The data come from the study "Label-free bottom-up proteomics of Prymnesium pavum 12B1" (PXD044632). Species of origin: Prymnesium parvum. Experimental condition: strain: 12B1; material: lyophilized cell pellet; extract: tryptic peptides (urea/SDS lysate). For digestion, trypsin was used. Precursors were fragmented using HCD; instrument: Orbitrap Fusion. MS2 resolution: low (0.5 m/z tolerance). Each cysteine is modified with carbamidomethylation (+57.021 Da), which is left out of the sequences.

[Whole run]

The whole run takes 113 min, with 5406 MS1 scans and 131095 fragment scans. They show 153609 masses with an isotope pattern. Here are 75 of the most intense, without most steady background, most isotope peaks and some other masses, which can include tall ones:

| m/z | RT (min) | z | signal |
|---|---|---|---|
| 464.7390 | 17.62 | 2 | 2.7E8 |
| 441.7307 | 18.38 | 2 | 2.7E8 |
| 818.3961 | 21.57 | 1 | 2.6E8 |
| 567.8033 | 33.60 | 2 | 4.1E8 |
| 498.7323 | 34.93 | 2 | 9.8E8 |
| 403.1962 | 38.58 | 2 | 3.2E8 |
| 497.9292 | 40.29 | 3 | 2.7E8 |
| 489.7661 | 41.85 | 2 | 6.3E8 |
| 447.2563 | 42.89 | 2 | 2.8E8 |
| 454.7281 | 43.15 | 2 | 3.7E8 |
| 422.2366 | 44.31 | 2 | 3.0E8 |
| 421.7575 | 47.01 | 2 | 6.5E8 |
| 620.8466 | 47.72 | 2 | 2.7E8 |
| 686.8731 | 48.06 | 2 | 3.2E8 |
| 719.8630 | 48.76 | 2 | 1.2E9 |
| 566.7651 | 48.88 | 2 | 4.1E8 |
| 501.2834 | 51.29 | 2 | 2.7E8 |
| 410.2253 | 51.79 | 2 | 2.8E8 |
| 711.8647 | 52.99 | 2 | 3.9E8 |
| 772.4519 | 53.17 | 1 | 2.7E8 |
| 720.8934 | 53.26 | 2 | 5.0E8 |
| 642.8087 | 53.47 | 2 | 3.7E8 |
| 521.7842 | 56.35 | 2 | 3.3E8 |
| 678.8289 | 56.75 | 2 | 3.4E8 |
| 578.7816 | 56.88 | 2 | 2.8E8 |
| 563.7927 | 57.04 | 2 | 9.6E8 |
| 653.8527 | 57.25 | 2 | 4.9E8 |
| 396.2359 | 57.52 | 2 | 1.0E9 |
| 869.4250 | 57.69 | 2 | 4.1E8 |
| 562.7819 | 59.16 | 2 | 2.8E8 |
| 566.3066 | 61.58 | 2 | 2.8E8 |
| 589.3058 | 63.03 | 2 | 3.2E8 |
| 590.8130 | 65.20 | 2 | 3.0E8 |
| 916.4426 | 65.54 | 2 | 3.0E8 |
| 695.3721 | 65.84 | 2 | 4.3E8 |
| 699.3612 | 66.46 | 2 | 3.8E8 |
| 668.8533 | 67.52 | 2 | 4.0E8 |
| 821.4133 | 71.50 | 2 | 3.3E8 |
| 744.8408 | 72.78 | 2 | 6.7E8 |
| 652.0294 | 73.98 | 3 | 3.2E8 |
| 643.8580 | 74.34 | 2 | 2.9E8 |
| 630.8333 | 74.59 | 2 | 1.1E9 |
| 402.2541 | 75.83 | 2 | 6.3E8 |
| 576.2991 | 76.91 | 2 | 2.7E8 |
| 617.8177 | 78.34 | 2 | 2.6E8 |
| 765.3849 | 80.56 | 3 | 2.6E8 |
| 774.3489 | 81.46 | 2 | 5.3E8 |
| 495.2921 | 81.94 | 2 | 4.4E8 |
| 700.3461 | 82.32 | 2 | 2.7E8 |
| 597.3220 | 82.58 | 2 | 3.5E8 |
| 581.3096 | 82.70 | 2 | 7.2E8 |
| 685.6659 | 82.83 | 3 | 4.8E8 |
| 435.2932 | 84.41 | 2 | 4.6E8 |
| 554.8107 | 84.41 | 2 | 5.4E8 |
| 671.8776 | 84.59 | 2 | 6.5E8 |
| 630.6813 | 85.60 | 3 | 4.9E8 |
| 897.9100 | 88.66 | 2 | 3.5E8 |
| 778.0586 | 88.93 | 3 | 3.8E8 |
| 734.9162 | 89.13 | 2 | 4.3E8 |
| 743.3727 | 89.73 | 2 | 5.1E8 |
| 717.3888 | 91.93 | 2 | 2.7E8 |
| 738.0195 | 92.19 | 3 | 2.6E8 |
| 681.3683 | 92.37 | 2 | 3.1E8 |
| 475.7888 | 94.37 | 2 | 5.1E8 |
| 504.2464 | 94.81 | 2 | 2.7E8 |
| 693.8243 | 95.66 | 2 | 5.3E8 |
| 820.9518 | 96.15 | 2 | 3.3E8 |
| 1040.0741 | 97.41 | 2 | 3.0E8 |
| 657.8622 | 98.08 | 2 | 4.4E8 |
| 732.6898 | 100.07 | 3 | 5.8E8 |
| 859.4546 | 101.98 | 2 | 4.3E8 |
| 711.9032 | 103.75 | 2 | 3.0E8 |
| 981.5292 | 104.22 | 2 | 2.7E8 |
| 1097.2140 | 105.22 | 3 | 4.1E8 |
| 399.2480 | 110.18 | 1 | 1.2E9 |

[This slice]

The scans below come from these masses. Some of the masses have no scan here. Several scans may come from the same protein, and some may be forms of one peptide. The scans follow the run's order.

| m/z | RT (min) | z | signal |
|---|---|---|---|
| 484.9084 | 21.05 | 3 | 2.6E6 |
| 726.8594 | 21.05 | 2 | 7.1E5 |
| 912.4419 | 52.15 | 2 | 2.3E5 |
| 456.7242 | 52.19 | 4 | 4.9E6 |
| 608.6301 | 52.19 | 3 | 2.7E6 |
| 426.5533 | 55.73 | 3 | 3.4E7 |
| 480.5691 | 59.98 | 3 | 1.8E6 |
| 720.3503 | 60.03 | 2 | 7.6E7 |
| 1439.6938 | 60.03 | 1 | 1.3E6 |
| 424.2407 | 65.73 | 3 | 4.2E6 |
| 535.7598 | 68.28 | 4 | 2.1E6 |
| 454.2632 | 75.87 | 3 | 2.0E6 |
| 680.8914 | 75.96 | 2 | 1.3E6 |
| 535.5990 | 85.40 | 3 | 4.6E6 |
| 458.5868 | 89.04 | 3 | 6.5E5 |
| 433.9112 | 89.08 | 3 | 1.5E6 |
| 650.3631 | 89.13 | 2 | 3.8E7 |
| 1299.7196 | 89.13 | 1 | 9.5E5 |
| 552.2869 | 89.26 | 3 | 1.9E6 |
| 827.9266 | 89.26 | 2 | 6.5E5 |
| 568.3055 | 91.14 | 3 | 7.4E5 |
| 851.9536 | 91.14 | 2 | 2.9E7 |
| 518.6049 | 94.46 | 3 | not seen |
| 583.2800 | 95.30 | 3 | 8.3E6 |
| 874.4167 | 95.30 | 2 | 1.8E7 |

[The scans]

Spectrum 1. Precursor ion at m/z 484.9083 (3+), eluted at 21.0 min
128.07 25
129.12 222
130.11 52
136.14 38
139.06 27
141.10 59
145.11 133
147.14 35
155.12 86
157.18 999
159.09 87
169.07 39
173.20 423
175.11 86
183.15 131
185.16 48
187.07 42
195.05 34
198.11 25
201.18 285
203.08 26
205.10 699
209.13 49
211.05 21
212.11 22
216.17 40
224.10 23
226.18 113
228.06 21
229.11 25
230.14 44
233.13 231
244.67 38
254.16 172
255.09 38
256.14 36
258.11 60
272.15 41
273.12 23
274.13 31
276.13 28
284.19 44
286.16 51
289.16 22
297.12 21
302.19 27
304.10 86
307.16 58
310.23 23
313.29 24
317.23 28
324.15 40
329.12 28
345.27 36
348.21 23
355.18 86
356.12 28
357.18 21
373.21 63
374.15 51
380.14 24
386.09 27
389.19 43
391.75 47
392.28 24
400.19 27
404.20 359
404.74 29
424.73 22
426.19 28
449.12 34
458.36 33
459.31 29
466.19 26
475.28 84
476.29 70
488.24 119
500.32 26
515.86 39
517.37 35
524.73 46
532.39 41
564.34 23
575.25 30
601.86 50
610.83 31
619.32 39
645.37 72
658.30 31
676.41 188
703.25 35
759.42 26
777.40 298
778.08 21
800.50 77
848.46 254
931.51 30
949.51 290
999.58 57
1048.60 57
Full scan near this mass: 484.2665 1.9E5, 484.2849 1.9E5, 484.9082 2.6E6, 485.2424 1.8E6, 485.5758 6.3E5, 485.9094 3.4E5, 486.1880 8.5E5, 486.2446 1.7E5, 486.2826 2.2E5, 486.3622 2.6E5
Labelled peaks: 147.14 y1 +K, 307.16 y2 +C, 404.20 y3 +P, 532.39 y4 +K, 619.32 y5 +S, 848.46 y8 +ATG, 424.73 y8++, 949.51 y9 +T, 475.28 y9++, 1048.60 y10 +V, 610.83 y12++ +AT, 233.13 b2 +TM, 304.10 b3 +A, 129.12 y1-H2O, 286.16 b3-H2O, 205.10 a2, 276.13 a3, 777.40 y7 or b8
Assignment: TMATVTATGSKPCK, probability 99%

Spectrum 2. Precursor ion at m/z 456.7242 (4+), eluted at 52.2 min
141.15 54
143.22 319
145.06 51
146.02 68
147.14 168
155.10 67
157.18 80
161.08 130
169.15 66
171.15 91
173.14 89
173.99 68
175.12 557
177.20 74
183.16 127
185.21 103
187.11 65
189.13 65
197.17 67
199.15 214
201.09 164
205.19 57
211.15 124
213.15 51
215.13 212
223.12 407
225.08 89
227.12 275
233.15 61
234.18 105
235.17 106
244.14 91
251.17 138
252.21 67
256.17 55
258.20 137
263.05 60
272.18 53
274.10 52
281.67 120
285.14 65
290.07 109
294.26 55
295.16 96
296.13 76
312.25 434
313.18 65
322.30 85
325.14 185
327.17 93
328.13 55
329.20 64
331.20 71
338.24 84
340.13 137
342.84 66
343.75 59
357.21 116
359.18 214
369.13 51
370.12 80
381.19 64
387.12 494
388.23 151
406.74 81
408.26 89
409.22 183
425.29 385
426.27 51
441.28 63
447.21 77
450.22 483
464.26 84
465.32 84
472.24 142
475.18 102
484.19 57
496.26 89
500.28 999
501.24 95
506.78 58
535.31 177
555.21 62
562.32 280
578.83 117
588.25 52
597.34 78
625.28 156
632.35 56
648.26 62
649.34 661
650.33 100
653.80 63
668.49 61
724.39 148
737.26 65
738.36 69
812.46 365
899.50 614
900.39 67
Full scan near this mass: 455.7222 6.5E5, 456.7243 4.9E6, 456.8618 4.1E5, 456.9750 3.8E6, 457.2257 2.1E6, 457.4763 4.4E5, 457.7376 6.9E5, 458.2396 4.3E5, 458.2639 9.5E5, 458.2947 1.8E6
Labelled peaks: 175.12 y1 +R, 312.25 y2 +H, 425.29 y3 +I, 562.32 y4 +H, 281.67 y4++, 649.34 y5 +S, 812.46 y6 +Y, 899.50 y7 +S, 450.22 y7++, 535.31 y9++ +GI, 578.83 y10++ +S, 211.15 b2 +IP, 340.13 b3 +E, 500.28 b4 +C, 597.34 b5 +P, 668.49 b6 +A, 295.16 y2-NH3, 408.26 y3-NH3, 183.16 a2, 472.24 a4, 406.74 b8++ or y6++, 426.27 y3 iso1, 501.24 b4 iso1, 900.39 y7 iso1
Assignment: IPECPASGISYSHIHR, probability 99%

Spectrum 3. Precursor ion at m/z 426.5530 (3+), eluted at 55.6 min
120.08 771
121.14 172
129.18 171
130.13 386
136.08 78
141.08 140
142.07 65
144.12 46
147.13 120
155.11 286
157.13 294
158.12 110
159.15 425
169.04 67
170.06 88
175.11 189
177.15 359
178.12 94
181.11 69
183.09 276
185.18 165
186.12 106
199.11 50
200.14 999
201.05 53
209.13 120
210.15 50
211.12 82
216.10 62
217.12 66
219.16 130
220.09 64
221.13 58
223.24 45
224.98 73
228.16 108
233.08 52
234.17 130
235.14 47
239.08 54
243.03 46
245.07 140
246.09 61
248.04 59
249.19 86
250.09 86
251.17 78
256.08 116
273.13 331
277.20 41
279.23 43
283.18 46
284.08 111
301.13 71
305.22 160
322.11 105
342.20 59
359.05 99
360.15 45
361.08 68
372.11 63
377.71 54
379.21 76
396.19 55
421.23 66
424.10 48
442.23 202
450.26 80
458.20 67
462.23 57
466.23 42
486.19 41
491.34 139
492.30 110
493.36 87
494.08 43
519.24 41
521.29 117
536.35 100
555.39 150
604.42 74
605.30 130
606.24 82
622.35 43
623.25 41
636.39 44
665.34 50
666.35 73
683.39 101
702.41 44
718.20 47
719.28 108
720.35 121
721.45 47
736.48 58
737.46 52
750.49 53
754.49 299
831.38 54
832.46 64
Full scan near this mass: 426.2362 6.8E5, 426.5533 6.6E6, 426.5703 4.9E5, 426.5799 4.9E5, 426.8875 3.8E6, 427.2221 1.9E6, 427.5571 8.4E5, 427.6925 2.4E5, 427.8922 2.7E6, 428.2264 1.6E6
Labelled peaks: no ion series assigned
Assignment: not identified

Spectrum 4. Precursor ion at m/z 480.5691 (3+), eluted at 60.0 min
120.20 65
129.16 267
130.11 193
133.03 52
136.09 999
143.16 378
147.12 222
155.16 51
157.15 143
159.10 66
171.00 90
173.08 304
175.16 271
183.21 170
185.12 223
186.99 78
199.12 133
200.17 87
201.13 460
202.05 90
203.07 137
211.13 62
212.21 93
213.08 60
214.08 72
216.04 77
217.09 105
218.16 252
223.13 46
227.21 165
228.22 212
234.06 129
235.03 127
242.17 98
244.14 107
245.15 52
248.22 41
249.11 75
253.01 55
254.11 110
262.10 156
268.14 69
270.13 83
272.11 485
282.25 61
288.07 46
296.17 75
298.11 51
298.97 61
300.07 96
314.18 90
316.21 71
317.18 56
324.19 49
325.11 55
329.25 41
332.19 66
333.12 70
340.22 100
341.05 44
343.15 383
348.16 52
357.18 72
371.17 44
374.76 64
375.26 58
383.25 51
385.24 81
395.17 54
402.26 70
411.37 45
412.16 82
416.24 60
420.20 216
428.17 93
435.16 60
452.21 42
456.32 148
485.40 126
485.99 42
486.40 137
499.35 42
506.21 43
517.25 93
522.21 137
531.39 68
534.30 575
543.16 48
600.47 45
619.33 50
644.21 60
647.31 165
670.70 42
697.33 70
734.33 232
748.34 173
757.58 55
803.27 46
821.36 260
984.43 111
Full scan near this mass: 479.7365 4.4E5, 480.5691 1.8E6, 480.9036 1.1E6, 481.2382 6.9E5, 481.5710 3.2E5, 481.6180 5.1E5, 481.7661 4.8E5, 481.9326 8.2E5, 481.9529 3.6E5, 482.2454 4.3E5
Labelled peaks: 147.12 y1 +K, 218.16 y2 +A, 333.12 y3 +D, 420.20 y4 +S, 534.30 y5 +N, 647.31 y6 +L, 734.33 y7 +S, 821.36 y8 +S, 411.37 y8++, 984.43 y9 +Y, 143.16 b2 +AA, 272.11 b3 +E, 343.15 b4 +A, 456.32 b5 +I, 619.33 b6 +Y, 201.13 y2-NH3, 517.25 y5-NH3, 254.11 b3-H2O, 325.11 b4-H2O, 244.14 a3, 136.09 Imm-Y
Assignment: AAEAIYSSLNSDAK, probability 99%

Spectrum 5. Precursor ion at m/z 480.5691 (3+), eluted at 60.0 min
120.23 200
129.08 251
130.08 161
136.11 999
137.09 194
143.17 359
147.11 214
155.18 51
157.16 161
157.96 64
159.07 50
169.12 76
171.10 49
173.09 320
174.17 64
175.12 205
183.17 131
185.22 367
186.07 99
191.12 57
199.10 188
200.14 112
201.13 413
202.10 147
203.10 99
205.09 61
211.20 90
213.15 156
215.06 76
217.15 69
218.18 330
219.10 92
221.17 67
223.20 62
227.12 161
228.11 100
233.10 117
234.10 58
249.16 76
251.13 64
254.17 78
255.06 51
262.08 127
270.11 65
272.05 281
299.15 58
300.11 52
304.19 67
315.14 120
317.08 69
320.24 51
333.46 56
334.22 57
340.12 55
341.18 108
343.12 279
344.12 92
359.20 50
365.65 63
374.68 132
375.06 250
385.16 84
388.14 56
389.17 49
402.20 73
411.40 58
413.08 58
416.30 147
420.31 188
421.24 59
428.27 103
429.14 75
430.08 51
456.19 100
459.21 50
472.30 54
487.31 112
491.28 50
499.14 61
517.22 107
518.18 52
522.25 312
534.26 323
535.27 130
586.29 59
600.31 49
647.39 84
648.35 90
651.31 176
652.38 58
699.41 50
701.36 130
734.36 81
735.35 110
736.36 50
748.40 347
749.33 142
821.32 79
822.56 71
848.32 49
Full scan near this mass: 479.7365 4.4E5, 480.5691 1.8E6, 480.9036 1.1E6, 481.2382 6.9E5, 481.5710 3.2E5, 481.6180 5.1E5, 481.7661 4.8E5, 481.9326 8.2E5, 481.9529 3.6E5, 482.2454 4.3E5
The same precursor as scan 4 and at about the same time. Recurring here: scan 4's y1, y2, y4, y5, y6, y7, y8 and y8++.
Labelled peaks: 147.11 y1 +K, 218.18 y2 +A, 420.31 y4 +SD, 534.26 y5 +N, 647.39 y6 +L, 734.36 y7 +S, 821.32 y8 +S, 411.40 y8++, 143.17 b2 +AA, 272.05 b3 +E, 343.12 b4 +A, 456.19 b5 +I, 129.08 y1-H2O, 201.13 y2-NH3, 517.22 y5-NH3, 254.17 b3-H2O, 428.27 a5, 315.14 y3-H2O or a4, 136.11 Imm-Y, 421.24 y4 iso1, 535.27 y5 iso1
Assignment: AAEAIYSSLNSDAK, probability 99%

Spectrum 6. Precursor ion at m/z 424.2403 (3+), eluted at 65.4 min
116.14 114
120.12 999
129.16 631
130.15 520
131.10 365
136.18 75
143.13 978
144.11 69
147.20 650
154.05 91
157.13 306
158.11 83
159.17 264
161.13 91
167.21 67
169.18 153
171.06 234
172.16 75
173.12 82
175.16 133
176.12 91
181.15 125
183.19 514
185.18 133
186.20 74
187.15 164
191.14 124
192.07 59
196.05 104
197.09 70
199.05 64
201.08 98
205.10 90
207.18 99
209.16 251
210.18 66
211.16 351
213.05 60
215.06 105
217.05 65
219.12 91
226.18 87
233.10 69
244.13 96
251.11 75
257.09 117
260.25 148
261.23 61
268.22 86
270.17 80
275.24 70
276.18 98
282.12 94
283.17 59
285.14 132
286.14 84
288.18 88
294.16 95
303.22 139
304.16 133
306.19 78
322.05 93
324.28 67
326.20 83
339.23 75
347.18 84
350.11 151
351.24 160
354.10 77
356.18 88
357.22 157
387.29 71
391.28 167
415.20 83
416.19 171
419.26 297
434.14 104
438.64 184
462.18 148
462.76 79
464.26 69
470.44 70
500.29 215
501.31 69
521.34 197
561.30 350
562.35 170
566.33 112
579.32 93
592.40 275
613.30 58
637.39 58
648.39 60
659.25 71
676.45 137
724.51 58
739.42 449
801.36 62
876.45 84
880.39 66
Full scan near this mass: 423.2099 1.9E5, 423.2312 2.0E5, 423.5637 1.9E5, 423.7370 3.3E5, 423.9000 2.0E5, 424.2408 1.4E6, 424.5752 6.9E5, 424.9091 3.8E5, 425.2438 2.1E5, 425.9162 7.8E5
Labelled peaks: 147.20 y1 +K, 260.25 y2 +L, 347.18 y3 +S, 521.34 y5 +SS, 592.40 y6 +A, 739.42 y7 +F, 876.45 y8 +H, 579.32 y11++ +PLA, 211.16 b2 +LP, 324.28 b3 +L, 419.26 b8++, 462.76 b9++ +S, 129.16 y1-H2O, 183.19 a2, 120.12 Imm-F
Assignment: LPLAHFASSSLK, probability 99%

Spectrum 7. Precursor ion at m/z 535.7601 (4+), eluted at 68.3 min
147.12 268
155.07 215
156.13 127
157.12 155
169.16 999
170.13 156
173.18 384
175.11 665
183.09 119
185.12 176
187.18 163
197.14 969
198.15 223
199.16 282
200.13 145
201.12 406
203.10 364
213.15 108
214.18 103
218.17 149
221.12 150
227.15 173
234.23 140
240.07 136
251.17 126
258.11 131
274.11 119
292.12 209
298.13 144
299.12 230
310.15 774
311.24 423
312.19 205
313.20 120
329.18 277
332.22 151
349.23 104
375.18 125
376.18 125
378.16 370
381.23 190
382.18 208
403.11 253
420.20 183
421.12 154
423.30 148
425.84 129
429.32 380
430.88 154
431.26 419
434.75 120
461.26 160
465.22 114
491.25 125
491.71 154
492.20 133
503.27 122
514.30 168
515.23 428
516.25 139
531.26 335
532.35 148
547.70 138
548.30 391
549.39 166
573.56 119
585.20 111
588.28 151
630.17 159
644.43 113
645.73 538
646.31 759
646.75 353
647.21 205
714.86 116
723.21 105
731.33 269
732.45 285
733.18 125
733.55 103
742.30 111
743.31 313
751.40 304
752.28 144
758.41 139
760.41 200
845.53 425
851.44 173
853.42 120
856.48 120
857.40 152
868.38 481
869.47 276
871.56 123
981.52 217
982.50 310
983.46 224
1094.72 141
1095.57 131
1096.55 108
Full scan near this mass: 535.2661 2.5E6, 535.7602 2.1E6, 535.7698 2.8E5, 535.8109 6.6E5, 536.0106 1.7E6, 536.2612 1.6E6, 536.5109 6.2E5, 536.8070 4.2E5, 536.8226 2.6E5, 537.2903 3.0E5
Labelled peaks: 147.12 y1 +K, 218.17 y2 +A, 378.16 y3 +C, 515.23 y4 +H, 731.33 y6 +TD, 868.38 y7 +H, 981.52 y8 +L, 547.70 y9++ +I, 646.31 y11++ +PV, 431.26 y11+++, 203.10 b2 +AM, 274.11 b3 +A, 403.11 b4 +E, 531.26 b5 +Q, 751.40 b7 +YG, 185.12 b2-H2O, 175.11 a2, 375.18 a4, 503.27 a5, 516.25 y4 iso1, 532.35 b5 iso1, 752.28 b7 iso1
Assignment: AMAEQYGVPVILHTDHCAK, probability 99%

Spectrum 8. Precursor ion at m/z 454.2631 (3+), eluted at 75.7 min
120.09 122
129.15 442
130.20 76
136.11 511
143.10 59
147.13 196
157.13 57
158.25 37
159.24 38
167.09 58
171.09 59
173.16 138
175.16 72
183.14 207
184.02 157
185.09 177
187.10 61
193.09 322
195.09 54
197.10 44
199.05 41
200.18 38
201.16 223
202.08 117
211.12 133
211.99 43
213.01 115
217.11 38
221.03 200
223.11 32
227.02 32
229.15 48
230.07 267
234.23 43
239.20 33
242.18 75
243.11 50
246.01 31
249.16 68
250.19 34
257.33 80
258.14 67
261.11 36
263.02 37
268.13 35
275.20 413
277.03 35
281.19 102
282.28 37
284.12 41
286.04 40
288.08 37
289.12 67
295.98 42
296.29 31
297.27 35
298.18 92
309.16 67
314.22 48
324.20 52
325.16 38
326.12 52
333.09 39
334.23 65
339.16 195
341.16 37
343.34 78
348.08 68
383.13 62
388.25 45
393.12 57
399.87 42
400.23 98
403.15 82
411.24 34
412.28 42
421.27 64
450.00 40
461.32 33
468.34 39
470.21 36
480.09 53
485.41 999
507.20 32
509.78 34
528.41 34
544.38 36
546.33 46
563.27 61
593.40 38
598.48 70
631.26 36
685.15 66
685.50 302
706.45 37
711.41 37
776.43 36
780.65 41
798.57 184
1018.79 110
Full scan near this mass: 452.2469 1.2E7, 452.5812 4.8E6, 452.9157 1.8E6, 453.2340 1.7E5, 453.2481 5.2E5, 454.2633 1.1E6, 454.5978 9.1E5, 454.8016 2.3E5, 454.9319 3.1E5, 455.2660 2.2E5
Labelled peaks: 147.13 y1 +K, 275.20 y2 +K, 388.25 y3 +I, 485.41 y4 +P, 598.48 y5 +I, 685.50 y6 +S, 798.57 y7 +L, 1018.79 y9 +GY, 230.07 b2 +ND, 400.23 b4 +IG, 563.27 b5 +Y, 339.16 b6++ +L, 129.15 y1-H2O, 257.33 y2-H2O, 213.01 b2-NH3, 136.11 Imm-Y
Assignment: NDIGYLSIPIKK, probability 99%

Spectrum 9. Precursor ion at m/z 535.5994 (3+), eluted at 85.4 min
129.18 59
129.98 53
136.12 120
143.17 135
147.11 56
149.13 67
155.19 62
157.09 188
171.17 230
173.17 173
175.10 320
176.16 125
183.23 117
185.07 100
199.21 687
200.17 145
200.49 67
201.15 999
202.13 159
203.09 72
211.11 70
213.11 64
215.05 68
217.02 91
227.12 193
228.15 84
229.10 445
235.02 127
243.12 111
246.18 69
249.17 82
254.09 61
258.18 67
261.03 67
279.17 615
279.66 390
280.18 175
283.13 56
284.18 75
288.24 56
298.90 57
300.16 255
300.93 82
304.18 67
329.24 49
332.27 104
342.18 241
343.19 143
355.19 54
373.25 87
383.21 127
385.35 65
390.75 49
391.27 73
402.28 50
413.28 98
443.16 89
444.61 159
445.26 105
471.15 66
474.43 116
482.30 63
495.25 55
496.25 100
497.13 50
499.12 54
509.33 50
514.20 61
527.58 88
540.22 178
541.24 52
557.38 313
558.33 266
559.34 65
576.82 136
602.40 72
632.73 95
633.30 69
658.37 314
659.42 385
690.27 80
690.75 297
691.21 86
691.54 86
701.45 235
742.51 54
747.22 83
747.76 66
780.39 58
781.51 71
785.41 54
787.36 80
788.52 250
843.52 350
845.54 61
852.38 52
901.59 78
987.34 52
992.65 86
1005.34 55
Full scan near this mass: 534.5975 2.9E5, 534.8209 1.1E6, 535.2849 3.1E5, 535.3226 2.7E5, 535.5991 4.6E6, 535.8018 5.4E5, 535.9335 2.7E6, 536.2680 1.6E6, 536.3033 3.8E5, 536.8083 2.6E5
Labelled peaks: no ion series assigned
Assignment: none found

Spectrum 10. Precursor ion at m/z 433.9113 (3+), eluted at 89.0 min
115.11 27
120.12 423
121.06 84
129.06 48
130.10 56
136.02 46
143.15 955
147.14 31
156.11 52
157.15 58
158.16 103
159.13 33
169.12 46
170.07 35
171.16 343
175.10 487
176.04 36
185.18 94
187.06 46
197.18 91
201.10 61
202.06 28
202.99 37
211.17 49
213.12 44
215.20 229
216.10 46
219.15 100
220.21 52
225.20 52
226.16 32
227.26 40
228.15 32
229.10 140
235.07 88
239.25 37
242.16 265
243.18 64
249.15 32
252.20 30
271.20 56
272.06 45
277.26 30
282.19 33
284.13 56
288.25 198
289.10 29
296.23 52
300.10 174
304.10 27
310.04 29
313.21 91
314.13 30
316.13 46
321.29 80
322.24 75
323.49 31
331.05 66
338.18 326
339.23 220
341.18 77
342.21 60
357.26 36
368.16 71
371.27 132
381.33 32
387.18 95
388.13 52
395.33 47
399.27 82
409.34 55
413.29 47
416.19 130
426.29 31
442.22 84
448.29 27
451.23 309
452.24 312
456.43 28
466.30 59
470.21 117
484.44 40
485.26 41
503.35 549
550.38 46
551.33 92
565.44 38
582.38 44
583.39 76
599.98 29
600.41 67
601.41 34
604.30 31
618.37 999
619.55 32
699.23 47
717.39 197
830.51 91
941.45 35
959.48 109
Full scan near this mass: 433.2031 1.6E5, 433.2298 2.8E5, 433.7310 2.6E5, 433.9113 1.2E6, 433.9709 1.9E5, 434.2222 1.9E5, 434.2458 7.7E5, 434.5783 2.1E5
Labelled peaks: 175.10 y1 +R, 288.25 y2 +L, 416.19 y3 +Q, 503.35 y4 +S, 618.37 y5 +D, 717.39 y6 +V, 830.51 y7 +L, 959.48 y8 +E, 171.16 b2 +GL, 242.16 b3 +A, 341.18 b4 +V, 470.21 b5 +E, 583.39 b6 +L, 157.15 y1-H2O, 158.16 y1-NH3, 271.20 y2-NH3, 485.26 y4-H2O, 452.24 b5-H2O, 143.15 a2, 313.21 a4, 399.27 b8++ or y3-NH3, 619.55 y5 iso1
Assignment: GLAVELVDSQLR, probability 99%

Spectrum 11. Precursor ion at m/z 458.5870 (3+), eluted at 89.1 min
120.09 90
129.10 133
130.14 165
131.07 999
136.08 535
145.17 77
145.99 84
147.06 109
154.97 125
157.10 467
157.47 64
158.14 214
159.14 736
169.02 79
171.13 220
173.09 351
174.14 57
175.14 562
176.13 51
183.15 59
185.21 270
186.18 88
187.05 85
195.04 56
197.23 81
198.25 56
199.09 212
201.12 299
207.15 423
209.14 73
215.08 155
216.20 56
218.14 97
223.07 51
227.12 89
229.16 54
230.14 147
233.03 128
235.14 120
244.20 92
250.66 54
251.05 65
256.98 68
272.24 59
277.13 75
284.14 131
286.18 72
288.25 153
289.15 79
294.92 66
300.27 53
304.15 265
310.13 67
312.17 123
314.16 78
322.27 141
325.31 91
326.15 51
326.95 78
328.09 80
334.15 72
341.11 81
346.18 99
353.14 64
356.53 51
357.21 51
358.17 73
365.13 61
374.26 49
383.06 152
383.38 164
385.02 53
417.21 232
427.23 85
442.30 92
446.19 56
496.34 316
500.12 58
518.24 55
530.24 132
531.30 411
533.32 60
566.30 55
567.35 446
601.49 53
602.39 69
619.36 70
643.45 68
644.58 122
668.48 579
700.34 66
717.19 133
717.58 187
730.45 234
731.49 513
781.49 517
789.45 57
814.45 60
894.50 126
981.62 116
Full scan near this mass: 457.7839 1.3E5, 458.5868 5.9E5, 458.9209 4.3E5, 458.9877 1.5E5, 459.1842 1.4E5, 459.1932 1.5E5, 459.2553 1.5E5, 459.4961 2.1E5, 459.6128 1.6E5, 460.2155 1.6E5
Labelled peaks: 175.14 y1 +R, 312.17 y2 +H, 383.38 y3 +A, 496.34 y4 +I, 567.35 y5 +A, 668.48 y6 +T, 781.49 y7 +L, 894.50 y8 +L, 981.62 y9 +S, 159.14 b2 +SA, 230.14 b3 +A, 157.10 y1-H2O, 288.25 b6-H2O++, 789.45 b8-H2O, 131.07 a2, 136.08 Imm-Y
Assignment: SAAYSLLTAIAHR, probability 99%

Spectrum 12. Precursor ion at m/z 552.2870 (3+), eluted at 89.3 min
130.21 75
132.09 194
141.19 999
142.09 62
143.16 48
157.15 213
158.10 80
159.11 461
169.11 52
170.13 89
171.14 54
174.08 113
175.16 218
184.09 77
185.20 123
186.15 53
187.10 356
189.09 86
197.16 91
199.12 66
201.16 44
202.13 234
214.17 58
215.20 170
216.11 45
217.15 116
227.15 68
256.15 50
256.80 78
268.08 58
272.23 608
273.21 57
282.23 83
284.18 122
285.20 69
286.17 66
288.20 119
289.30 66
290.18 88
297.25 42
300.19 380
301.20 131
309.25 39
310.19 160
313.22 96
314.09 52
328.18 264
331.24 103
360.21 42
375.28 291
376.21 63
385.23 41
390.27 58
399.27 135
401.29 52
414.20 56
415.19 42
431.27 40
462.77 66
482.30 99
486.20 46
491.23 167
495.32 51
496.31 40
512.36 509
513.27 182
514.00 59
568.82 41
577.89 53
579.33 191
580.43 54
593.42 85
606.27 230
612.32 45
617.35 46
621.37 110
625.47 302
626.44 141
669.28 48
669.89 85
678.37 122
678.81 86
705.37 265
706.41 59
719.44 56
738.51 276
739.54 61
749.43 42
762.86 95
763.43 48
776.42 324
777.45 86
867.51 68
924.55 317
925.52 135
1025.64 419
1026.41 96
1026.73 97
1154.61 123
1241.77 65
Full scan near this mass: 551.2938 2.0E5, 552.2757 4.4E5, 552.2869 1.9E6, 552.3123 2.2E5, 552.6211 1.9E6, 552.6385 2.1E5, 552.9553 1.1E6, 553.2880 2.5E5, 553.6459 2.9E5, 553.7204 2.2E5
Labelled peaks: 175.16 y1 +R, 288.20 y2 +L, 375.28 y3 +S, 512.36 y4 +H, 256.80 y4++, 625.47 y5 +L, 313.22 y5++, 738.51 y6 +L, 867.51 y7 +E, 290.18 y7+++, 924.55 y8 +G, 462.77 y8++, 1025.64 y9 +T, 1154.61 y10 +E, 577.89 y10++, 1241.77 y11 +S, 621.37 y11++, 678.37 y12++ +N, 300.19 b2 +LW, 414.20 b3 +N, 157.15 y1-H2O, 495.32 y4-NH3, 282.23 b2-H2O, 272.23 a2, 159.11 Imm-W, 376.21 y3 iso1, 626.44 y5 iso1, 739.54 y6 iso1, 925.52 y8 iso1
Assignment: LWNSETGELLHSLR, probability 99%

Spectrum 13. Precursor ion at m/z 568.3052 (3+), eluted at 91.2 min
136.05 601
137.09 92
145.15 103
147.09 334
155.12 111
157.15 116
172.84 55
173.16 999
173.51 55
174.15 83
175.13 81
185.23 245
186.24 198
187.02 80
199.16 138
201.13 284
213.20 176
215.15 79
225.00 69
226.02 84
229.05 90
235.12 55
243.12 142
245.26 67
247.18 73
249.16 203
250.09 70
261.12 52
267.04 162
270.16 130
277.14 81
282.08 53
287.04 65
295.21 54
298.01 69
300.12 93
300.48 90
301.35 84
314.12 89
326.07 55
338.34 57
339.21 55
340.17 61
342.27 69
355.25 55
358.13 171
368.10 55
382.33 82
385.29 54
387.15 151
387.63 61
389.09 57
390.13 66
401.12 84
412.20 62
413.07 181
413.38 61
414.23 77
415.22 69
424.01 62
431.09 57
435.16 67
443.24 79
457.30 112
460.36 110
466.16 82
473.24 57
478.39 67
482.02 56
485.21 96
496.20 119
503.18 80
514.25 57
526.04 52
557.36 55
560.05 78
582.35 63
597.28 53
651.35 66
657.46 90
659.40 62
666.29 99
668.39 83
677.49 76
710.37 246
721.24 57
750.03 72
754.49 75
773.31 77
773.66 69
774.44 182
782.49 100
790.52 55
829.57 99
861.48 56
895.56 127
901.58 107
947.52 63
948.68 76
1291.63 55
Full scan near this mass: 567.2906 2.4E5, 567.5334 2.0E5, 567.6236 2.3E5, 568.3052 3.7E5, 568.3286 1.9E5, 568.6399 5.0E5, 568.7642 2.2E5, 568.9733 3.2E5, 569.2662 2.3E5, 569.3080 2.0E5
Labelled peaks: 147.09 y1 +K, 460.36 y4 +SLI, 773.31 y7 +PTD, 387.15 y7++, 947.52 y9 +SS, 201.13 b2 +SI, 300.12 b3 +V, 657.46 b6 +IED, 666.29 b13++, 243.12 y2-NH3, 355.25 y3-H2O, 443.24 y4-NH3, 557.36 y5-H2O, 173.16 a2, 413.07 b4 or b8-H2O++
Assignment: SIVIEDVSSPTDSLIK, probability 99%

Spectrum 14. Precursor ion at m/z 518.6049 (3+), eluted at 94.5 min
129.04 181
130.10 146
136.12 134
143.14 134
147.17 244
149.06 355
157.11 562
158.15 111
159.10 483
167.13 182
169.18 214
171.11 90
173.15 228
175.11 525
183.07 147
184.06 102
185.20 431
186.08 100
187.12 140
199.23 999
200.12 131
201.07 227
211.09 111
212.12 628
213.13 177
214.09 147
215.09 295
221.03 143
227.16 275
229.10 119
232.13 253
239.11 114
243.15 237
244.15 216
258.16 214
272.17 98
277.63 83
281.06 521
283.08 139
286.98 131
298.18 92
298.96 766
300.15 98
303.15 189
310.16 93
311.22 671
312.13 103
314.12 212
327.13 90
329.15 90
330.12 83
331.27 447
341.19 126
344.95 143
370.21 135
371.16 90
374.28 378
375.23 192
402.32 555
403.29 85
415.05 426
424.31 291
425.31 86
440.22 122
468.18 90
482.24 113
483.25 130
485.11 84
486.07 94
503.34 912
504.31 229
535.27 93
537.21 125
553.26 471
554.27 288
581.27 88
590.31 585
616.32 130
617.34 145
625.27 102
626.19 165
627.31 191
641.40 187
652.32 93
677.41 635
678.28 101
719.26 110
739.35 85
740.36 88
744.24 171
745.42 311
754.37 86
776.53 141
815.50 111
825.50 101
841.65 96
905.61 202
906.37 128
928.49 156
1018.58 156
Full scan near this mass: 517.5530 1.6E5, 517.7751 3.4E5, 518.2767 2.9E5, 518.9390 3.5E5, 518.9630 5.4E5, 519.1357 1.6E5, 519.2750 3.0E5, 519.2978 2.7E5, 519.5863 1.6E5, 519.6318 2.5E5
Labelled peaks: 175.11 y1 +R, 232.13 y2 +G, 303.15 y3 +A, 374.28 y4 +A, 503.34 y5 +E, 616.32 y6 +L, 815.50 y9 +AGA, 928.49 y10 +L, 211.09 b2 +LP, 298.18 b3 +S, 739.35 b7, 157.11 y1-H2O, 626.19 b6 or b13++, 504.31 y5 iso1
Assignment: LPSAPCLAGALEAAGR, probability 99%

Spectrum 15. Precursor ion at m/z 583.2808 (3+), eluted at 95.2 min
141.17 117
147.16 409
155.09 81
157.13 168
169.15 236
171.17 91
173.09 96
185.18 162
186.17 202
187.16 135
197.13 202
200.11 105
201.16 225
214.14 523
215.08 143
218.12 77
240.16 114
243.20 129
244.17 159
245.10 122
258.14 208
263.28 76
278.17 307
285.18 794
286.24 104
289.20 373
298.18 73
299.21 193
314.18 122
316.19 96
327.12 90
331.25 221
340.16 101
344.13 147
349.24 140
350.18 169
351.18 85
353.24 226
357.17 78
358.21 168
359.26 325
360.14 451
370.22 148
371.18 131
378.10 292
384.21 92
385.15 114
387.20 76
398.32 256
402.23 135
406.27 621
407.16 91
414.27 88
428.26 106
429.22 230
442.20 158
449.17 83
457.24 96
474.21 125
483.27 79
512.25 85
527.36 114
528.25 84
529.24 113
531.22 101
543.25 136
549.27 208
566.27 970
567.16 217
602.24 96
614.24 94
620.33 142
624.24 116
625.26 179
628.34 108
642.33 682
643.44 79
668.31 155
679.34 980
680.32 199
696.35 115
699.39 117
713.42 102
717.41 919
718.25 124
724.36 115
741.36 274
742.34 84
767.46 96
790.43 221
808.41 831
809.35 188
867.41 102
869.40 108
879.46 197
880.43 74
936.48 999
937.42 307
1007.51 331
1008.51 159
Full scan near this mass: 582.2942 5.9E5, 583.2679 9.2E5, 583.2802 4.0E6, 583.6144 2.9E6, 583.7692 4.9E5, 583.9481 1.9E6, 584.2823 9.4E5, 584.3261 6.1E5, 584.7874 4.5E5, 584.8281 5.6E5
Labelled peaks: 147.16 y1 +K, 278.17 y2 +M, 349.24 y3 +A, 406.27 y4 +G, 566.27 y5 +C, 679.34 y6 +L, 808.41 y7 +E, 879.46 y8 +A, 936.48 y9 +G, 1007.51 y10 +A, 214.14 b2 +VN, 285.18 b3 +A, 398.32 b4 +I, 527.36 b5 +E, 642.33 b6 +D, 741.36 b7 +V, 869.40 b9 +AG, 331.25 y3-H2O, 549.27 y5-NH3, 197.13 b2-NH3, 625.26 b6-NH3, 724.36 b7-NH3, 186.17 a2, 713.42 a7, 407.16 y4 iso1, 567.16 y5 iso1, 643.44 b6 iso1, 680.32 y6 iso1, 742.34 b7 iso1, 809.35 y7 iso1, 880.43 y8 iso1, 937.42 y9 iso1, 1008.51 y10 iso1
Assignment: VNAIEDVAGAELCGAMK, probability 99%

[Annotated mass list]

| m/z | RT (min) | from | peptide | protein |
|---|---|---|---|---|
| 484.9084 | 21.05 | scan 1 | TMATVTATGSKPCK | cGMP-dependent protein kinase (A0AB34J666) |
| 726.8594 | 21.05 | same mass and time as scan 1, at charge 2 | TMATVTATGSKPCK | cGMP-dependent protein kinase (A0AB34J666) |
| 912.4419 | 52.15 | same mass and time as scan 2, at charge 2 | IPECPASGISYSHIHR | VCBS repeat-containing protein (A0AB34JKC1) |
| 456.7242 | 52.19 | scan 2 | IPECPASGISYSHIHR | VCBS repeat-containing protein (A0AB34JKC1) |
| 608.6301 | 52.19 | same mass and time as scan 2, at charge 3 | IPECPASGISYSHIHR | VCBS repeat-containing protein (A0AB34JKC1) |
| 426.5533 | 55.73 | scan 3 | unknown | - |
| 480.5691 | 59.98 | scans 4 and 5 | AAEAIYSSLNSDAK | Mitochondrial phosphate carrier protein (A0AB34K9N9) |
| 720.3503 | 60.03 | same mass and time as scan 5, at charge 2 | AAEAIYSSLNSDAK | Mitochondrial phosphate carrier protein (A0AB34K9N9) |
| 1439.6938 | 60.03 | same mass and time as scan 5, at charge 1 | AAEAIYSSLNSDAK | Mitochondrial phosphate carrier protein (A0AB34K9N9) |
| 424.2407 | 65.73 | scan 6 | LPLAHFASSSLK | EF-hand domain-containing protein (A0AB34J298) |
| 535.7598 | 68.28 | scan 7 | AMAEQYGVPVILHTDHCAK | fructose-bisphosphate aldolase (A0AB34K6M5) |
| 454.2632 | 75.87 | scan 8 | NDIGYLSIPIKK | PSI domain-containing protein (A0AB34JA34) |
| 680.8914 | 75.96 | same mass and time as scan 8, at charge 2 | NDIGYLSIPIKK | PSI domain-containing protein (A0AB34JA34) |
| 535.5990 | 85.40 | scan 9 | unknown | - |
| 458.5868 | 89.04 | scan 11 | SAAYSLLTAIAHR | Uncharacterized protein (A0AB34IT06) |
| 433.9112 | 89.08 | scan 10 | GLAVELVDSQLR | PSI domain-containing protein (A0AB34JA34) |
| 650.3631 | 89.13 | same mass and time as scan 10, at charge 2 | GLAVELVDSQLR | PSI domain-containing protein (A0AB34JA34) |
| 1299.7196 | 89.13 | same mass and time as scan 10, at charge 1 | GLAVELVDSQLR | PSI domain-containing protein (A0AB34JA34) |
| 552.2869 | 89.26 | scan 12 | LWNSETGELLHSLR | Dynein assembly factor with WD repeat domains 1 (A0AB34IC54) |
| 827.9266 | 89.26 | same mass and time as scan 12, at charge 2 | LWNSETGELLHSLR | Dynein assembly factor with WD repeat domains 1 (A0AB34IC54) |
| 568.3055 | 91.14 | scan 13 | SIVIEDVSSPTDSLIK | PSI domain-containing protein (A0AB34JA34) |
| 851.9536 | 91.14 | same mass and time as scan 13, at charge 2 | SIVIEDVSSPTDSLIK | PSI domain-containing protein (A0AB34JA34) |
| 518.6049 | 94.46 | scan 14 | LPSAPCLAGALEAAGR | Glucosamine/galactosamine-6-phosphate isomerase domain-containing protein (A0AB34IE75) |
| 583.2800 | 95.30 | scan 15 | VNAIEDVAGAELCGAMK | Glycerol-3-phosphate dehydrogenase [NAD(+)] (A0AB34JF36) |
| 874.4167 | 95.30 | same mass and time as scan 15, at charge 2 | VNAIEDVAGAELCGAMK | Glycerol-3-phosphate dehydrogenase [NAD(+)] (A0AB34JF36) |

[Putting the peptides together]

- Scans 8, 10 and 13: 3 peptides of PSI domain-containing protein (AB1Y20_002843, A0AB34JA34). These scans cover residues 624-635, 673-688 and 1946-1957 of its 2154 residues.